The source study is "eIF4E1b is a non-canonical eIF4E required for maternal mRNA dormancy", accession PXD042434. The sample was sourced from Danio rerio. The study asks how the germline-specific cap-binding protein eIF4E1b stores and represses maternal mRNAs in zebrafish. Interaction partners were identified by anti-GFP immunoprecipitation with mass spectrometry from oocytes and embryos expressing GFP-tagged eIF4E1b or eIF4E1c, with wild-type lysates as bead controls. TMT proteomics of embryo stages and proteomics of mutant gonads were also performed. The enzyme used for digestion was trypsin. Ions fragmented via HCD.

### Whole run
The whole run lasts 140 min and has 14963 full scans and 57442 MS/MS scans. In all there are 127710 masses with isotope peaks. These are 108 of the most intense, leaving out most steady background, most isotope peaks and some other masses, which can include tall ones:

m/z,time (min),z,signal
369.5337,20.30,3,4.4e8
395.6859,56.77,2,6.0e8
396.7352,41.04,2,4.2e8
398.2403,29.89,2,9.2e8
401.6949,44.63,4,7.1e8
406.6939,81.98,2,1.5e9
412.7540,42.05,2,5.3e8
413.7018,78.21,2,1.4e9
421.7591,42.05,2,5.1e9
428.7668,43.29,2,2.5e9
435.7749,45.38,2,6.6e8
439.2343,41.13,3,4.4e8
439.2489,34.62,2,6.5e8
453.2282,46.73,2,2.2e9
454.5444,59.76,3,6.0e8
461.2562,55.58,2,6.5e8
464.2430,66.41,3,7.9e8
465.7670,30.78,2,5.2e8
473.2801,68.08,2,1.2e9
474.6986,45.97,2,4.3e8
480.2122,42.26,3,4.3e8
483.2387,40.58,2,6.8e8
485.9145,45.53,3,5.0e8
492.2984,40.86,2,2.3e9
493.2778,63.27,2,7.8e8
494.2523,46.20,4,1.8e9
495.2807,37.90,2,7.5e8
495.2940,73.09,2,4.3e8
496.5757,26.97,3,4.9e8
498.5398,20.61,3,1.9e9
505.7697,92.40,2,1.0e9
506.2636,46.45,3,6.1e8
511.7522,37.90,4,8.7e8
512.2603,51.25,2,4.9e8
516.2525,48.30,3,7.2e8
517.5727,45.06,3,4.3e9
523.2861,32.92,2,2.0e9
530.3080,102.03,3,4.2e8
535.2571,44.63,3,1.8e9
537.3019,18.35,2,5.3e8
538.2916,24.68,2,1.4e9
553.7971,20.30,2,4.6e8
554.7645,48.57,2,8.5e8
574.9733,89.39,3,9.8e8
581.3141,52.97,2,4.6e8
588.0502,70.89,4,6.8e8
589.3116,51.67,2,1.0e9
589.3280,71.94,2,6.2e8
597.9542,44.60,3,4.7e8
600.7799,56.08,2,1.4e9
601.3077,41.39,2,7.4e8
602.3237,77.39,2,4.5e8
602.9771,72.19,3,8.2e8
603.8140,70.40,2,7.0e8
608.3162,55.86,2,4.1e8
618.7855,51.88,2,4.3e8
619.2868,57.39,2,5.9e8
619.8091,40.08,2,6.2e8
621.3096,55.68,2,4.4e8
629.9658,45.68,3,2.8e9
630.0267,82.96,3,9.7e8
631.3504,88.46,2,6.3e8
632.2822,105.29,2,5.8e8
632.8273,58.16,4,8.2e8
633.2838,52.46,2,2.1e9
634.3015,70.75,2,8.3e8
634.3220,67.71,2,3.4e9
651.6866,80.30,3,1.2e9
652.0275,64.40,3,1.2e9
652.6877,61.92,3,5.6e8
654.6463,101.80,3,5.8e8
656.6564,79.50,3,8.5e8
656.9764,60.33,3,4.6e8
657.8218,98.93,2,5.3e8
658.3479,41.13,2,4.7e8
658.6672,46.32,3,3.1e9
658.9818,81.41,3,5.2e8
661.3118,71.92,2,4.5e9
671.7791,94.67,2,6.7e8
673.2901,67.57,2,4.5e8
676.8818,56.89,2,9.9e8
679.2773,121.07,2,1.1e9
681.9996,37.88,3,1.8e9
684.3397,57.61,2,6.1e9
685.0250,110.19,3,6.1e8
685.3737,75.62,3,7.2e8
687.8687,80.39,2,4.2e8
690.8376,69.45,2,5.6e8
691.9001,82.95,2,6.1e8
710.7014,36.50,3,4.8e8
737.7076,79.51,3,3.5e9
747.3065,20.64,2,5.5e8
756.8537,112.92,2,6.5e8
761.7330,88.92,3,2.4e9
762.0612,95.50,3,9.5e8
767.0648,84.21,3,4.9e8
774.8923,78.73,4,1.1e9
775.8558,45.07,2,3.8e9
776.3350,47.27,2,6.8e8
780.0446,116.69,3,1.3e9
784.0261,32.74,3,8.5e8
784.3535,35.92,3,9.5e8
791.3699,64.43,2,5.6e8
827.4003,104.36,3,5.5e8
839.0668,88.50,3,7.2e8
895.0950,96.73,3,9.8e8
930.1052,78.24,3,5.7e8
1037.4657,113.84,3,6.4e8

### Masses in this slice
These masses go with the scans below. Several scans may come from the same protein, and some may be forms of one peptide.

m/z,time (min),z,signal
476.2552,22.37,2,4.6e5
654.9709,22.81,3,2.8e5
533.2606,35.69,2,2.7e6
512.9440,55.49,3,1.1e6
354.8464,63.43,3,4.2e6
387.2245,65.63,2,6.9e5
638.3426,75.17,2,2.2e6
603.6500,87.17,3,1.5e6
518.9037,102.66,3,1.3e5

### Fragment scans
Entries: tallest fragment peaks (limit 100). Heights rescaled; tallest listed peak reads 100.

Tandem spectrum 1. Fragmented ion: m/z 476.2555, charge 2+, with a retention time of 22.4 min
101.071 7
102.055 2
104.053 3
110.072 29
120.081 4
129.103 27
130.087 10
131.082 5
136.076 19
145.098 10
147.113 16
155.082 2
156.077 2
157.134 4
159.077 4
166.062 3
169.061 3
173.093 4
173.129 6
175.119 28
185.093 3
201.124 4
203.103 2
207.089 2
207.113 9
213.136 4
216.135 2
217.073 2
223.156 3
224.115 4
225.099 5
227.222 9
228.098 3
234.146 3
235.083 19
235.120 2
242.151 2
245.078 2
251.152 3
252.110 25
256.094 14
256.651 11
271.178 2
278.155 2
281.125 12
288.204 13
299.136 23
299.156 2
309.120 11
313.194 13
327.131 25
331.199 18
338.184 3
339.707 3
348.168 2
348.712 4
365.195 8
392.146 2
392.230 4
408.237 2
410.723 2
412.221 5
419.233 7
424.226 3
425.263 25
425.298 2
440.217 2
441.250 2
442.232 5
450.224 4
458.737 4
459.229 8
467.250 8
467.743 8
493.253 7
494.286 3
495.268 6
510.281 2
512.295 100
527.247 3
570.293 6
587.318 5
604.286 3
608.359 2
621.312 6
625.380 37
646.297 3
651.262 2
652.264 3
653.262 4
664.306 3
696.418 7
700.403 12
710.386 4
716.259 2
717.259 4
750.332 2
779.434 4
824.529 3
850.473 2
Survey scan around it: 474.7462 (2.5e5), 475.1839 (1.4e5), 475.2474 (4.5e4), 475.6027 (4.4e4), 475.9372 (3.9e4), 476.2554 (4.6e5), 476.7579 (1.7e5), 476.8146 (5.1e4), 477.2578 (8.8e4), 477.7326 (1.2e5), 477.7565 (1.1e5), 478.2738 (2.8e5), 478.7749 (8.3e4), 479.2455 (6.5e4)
Labelled peaks: none
Likeliest peptide: unidentified

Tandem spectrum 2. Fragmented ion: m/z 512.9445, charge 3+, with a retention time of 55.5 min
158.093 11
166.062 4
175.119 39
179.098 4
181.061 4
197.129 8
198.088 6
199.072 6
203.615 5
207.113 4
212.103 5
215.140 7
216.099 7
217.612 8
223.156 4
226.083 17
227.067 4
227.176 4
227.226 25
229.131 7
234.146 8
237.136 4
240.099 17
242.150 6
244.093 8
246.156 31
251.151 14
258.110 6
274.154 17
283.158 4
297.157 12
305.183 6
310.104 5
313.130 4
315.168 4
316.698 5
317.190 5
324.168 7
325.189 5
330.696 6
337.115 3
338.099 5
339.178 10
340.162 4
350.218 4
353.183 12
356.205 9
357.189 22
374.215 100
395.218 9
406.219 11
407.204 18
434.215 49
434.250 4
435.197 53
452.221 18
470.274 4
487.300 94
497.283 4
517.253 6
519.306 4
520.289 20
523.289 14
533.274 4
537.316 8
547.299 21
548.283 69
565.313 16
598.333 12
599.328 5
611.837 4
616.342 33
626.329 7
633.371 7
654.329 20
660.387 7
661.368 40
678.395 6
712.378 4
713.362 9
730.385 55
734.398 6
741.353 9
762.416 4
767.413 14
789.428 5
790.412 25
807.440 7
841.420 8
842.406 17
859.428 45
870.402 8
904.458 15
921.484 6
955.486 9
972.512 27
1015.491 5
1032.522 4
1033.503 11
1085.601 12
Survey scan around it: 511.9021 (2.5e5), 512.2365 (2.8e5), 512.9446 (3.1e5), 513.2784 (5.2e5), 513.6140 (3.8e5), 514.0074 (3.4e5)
Labelled peaks: 158.093 y1-NH3, 175.119 y1, 179.098 y3-NH3²⁺, 198.088 b2-H2O, 199.072 b2-NH3, 216.099 b2, 217.612 b4-H2O²⁺, 223.156 internal HL-CO, 226.083 internal EN-H2O, 227.176 internal LL, 229.131 y2-NH3, 237.136 internal VH, 242.150 internal LQ, 244.093 internal EN, 246.156 y2, 251.151 internal HL, 274.154 b5-H2O²⁺, 283.158 b5²⁺, 297.157 b3-H2O, 315.168 b3, 324.168 internal SVH, 330.696 b6-H2O²⁺, 350.218 internal VHL, 356.205 y3-H2O, 357.189 y3-NH3, 374.215 y3, 395.218 b7-H2O²⁺, 434.215 b4-H2O, 435.197 b4-NH3, 470.274 y4-NH3, 487.300 y4, 517.253 b9-NH3²⁺, 537.316 a5, 547.299 b5-H2O, 548.283 b5-NH3, 565.313 b5, 598.333 y5-H2O, 611.837 y10²⁺, 616.342 y5, 660.387 b6-H2O, 661.368 y11²⁺, 678.395 b6, 712.378 y6-H2O, 713.362 y6-NH3, 730.385 y6, 789.428 b7-H2O, 790.412 b7-NH3, 807.440 b7, 841.420 y7-H2O, 842.406 y7-NH3, 859.428 y7, 904.458 b8-NH3, 921.484 b8, 955.486 y8-NH3, 972.512 y8, 1032.522 b9-H2O, 1033.503 b9-NH3, 1085.601 y9
Likeliest peptide: QSVHLLENELQAR (confidence 0.99)

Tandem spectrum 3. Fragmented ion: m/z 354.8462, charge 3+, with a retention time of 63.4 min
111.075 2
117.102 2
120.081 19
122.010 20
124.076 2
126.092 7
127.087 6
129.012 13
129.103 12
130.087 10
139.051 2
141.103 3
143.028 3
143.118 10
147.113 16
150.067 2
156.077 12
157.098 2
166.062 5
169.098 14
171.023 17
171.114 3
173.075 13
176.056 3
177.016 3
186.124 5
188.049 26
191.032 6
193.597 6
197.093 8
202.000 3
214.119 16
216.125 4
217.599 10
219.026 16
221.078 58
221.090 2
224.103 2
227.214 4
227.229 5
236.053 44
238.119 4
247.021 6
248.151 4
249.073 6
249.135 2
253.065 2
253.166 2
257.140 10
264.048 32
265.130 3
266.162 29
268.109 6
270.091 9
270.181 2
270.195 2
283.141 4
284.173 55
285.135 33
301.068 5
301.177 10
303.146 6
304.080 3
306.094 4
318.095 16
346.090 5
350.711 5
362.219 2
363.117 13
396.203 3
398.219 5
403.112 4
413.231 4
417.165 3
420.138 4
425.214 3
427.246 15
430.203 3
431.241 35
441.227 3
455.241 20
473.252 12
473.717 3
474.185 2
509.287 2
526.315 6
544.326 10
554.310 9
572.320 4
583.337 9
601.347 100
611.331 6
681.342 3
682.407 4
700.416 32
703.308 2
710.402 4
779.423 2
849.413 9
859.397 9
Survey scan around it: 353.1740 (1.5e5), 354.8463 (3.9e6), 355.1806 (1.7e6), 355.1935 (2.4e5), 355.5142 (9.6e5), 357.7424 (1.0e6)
Labelled peaks: none
Likeliest peptide: none found

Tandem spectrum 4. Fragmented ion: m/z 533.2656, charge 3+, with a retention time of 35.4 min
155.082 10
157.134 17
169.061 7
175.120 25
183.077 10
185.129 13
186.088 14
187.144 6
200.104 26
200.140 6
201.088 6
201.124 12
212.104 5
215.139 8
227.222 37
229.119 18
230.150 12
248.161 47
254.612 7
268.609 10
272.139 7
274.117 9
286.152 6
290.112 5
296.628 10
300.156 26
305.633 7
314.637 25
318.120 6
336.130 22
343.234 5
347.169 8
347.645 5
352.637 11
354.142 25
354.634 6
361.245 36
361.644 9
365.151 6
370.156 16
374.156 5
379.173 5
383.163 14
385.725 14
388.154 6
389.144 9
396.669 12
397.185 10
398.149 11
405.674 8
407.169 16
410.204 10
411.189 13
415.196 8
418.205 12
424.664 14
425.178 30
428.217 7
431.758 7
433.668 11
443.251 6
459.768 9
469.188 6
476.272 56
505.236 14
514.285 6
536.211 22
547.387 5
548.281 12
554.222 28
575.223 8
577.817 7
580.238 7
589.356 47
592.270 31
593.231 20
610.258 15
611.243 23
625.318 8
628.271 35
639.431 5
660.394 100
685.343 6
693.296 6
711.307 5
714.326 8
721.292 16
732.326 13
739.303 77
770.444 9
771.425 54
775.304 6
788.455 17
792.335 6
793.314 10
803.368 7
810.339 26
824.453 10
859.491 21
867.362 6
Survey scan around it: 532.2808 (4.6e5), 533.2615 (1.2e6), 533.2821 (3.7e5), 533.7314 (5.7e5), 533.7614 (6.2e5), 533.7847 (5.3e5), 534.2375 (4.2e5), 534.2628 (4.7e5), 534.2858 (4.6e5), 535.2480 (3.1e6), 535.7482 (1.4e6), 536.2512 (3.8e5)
Labelled peaks: 157.134 internal AI-CO, 183.077 internal AE-H2O, 185.129 internal AI, 186.088 internal GQ, 187.144 internal LT-CO, 200.104 internal QA, 201.088 internal AE, 201.124 internal ID-CO, 215.139 internal LT, 229.119 internal ID, 230.150 y2-H2O, 248.161 y2, 268.609 b5-H2O²⁺, 300.156 internal AID, 336.130 b3-H2O, 343.234 y3-H2O, 354.142 b3, 361.245 y3, 361.644 b7-NH3²⁺, 370.156 b7²⁺, 385.725 y7-H2O²⁺, 396.669 b8-H2O²⁺, 397.185 a4, 405.674 b8²⁺, 407.169 b4-H2O, 425.178 b4, 428.217 internal QAID, 443.251 internal IDLT, 476.272 y4, 536.211 b5-H2O, 554.222 b5, 589.356 y5, 593.231 b6-H2O, 611.243 b6, 660.394 y6, 711.307 a7, 721.292 b7-H2O, 739.303 b7, 770.444 y7-H2O, 771.425 y7-NH3, 788.455 y7, 792.335 b8-H2O, 793.314 b8-NH3, 810.339 b8, 859.491 y8
Likeliest peptide: ESHAEGQAQAIDLTK (confidence 0.99)

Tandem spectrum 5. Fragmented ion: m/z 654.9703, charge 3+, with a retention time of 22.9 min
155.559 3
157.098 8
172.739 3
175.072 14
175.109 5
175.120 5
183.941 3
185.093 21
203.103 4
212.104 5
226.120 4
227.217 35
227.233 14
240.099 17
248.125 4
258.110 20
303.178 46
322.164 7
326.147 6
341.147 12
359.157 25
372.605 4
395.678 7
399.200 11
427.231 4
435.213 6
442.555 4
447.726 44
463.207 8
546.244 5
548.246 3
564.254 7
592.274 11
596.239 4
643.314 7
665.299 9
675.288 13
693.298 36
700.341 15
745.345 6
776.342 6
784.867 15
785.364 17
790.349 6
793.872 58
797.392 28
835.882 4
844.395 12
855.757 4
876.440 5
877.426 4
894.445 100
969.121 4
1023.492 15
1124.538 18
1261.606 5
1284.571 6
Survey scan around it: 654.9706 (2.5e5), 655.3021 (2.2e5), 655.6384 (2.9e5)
Labelled peaks: 175.072 b2, 175.109 internal TT-CO, 175.120 y1, 185.093 internal TT-H2O, 203.103 internal TT, 212.104 internal PGG, 226.120 internal PQ, 248.125 a3, 258.110 b3-H2O, 303.178 y2, 322.164 y5²⁺, 326.147 internal PGGN, 341.147 internal PQD, 359.157 b4-H2O, 399.200 y7²⁺, 447.726 y8²⁺, 463.207 internal PGGNH, 564.254 internal PGGNHT, 592.274 internal PPGPQD, 643.314 y5, 700.341 y6, 745.345 y14²⁺, 784.867 y15-H2O²⁺, 785.364 y15-NH3²⁺, 793.872 y15²⁺, 797.392 y7, 835.882 y16-NH3²⁺, 844.395 y16²⁺, 876.440 y8-H2O, 877.426 y8-NH3, 894.445 y8, 1023.492 y9, 1124.538 y10, 1261.606 y11
Likeliest peptide: SSTTPGGNHTEPPGPQDQR (confidence 0.99)

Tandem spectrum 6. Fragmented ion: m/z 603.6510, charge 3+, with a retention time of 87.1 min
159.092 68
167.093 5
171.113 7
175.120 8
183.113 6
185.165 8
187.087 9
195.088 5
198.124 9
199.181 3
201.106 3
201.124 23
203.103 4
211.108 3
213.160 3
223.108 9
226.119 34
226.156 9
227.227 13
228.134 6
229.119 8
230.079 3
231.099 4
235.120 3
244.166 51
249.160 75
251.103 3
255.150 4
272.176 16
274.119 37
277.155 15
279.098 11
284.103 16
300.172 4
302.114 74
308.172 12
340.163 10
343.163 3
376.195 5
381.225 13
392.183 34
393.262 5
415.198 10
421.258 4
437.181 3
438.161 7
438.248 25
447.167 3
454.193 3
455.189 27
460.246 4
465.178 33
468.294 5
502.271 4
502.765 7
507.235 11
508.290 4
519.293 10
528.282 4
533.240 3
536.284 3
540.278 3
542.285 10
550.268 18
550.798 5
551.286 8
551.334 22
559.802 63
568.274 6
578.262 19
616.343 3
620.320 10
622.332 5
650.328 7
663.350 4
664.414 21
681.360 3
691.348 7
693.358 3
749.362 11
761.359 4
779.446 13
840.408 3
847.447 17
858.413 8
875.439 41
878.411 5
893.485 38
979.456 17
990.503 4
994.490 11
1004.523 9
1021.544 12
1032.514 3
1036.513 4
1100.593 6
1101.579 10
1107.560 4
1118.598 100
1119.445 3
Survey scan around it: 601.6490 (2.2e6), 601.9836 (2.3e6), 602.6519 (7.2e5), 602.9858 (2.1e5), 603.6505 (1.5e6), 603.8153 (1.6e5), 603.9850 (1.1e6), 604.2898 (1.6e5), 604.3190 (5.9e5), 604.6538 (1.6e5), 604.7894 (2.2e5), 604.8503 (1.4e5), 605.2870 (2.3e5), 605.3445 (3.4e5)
Labelled peaks: 159.092 imm(W), 167.093 internal GH-CO, 171.113 internal LG, 195.088 internal GH, 198.124 internal PQ-CO, 201.124 internal DL-CO, 226.119 internal PQ, 226.156 y2-H2O, 229.119 internal DL, 230.079 internal ND, 235.120 internal HP, 244.166 y2, 249.160 a2, 251.103 internal YD-CO, 272.176 internal WI-CO, 274.119 internal DW-CO, 277.155 b2, 279.098 internal YD, 300.172 internal WI, 302.114 internal DW, 308.172 internal LGH, 340.163 internal PQN, 343.163 internal NDL, 381.225 y3, 392.183 b3, 415.198 internal DWI, 421.258 internal LLGH, 438.248 y4, 455.189 internal PQND, 465.178 internal YDW, 502.271 y9-H2O²⁺, 502.765 y9-NH3²⁺, 550.268 a4, 550.798 y10-H2O²⁺, 551.286 y10-NH3²⁺, 551.334 y5, 559.802 y10²⁺, 568.274 internal PQNDL, 578.262 b4, 616.343 y11²⁺, 663.350 a5, 664.414 y6, 681.360 internal PQNDLL, 691.348 b5, 779.446 y7, 893.485 y8, 1004.523 y9-NH3, 1021.544 y9, 1100.593 y10-H2O, 1101.579 y10-NH3, 1118.598 y10
Likeliest peptide: IYDWIPQNDLLGHPK (confidence 0.99)

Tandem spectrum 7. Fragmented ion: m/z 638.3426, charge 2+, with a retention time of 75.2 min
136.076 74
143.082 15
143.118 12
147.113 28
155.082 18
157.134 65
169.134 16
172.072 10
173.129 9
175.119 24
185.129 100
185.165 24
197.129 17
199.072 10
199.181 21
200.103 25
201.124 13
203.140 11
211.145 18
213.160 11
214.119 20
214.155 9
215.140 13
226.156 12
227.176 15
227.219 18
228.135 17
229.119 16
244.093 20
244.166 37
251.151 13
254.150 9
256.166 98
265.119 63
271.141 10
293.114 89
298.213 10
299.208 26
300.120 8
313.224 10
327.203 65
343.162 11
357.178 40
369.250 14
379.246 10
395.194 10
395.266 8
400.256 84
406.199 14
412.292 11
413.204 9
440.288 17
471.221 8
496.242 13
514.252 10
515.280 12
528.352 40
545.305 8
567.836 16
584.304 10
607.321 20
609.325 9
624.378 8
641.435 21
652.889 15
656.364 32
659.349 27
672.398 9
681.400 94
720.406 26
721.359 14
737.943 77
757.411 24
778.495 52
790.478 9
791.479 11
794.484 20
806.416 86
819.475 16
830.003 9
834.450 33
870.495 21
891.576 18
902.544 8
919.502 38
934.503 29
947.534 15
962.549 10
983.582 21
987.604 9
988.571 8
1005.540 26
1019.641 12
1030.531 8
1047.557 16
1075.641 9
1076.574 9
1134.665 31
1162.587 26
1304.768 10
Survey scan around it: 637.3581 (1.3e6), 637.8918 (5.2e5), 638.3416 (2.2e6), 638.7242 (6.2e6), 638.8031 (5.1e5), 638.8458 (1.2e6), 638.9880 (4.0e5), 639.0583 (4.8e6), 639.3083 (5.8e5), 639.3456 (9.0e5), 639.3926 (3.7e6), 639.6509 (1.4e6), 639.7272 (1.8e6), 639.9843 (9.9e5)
Labelled peaks: 175.119 y1, 201.124 a2, 229.119 b2, 357.178 b3, 515.280 y8-H2O²⁺, 545.305 y4, 659.349 y5, 806.416 y6, 919.502 y7, 1030.531 y8-NH3, 1047.557 y8, 1162.587 y9
Likeliest peptide: IDQIFNQLER (confidence 0.90)

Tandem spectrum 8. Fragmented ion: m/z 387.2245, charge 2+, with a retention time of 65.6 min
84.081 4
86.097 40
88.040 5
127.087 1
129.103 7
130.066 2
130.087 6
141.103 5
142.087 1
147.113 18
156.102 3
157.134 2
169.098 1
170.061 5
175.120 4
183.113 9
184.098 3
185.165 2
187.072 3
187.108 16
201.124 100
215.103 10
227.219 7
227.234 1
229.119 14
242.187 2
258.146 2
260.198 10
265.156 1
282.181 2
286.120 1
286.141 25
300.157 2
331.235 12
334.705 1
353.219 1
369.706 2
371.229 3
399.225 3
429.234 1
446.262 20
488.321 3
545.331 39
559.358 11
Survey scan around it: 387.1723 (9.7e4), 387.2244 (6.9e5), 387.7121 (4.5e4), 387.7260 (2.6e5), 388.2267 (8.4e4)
Labelled peaks: 84.081 imm(K-NH3), 86.097 imm(L/I), 88.040 a1, 129.103 y1-H2O, 130.087 y1-NH3, 147.113 y1, 187.072 internal DA, 187.108 internal VD-CO, 201.124 a2, 215.103 internal VD, 229.119 b2, 242.187 y2-H2O, 260.198 y2, 286.141 internal VDA, 300.157 internal DAL, 331.235 y3, 399.225 internal LVDA, 429.234 y4-NH3, 446.262 y4, 545.331 y5
Likeliest peptide: DLVDALK (confidence 0.99)

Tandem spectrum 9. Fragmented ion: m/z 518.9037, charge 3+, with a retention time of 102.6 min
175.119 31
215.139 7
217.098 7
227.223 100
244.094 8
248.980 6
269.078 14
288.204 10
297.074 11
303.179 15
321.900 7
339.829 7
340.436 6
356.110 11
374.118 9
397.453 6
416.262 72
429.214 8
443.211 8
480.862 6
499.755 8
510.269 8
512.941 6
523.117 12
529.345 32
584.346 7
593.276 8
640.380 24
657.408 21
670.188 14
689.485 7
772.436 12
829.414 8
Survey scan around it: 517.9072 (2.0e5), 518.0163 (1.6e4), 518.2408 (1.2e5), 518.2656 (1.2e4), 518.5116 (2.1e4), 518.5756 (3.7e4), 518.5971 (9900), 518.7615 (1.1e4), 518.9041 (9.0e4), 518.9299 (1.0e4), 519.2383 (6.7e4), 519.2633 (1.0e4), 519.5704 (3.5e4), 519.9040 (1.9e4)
Labelled peaks: 175.119 y1, 244.094 internal DQ, 269.078 a2, 297.074 b2, 303.179 y2, 356.110 internal EED-H2O, 374.118 internal EED, 416.262 y3, 523.117 internal C[+45.9877]EED, 529.345 y4, 640.380 y5-NH3, 657.408 y5, 670.188 b5, 772.436 y6
Likeliest peptide: FC[+45.9877]EEDIDQILQR (confidence 0.90)

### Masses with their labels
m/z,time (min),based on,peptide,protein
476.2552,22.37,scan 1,no label,-
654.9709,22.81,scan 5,SSTTPGGNHTEPPGPQDQR,chd7
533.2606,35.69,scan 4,ESHAEGQAQAIDLTK,chd7
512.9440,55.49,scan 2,QSVHLLENELQAR,gosr2
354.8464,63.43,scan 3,no label,-
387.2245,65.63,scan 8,DLVDALK,ugt2a1
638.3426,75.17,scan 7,IDQIFNQLER,gosr2
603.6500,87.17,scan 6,IYDWIPQNDLLGHPK,ugt2a1
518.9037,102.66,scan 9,FC[+45.9877]EEDIDQILQR,chd7

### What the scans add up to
- Scans 2 and 7: 2 peptides of Golgi SNAP receptor complex member 2 (gosr2, Q7T366). These scans cover residues 28-50 of its 212 residues.
- Scans 4, 5 and 9: 3 peptides of Chromodomain-helicase-DNA-binding protein 7 (chd7, F1QGL1). These scans cover residues 521-539, 1534-1545 and 2552-2566 of its 3140 residues.
- Scans 6 and 8: 2 peptides of glucuronosyltransferase (ugt2a1, A0A8M1NX95). These scans cover residues 357-371 and 428-434 of its 539 residues.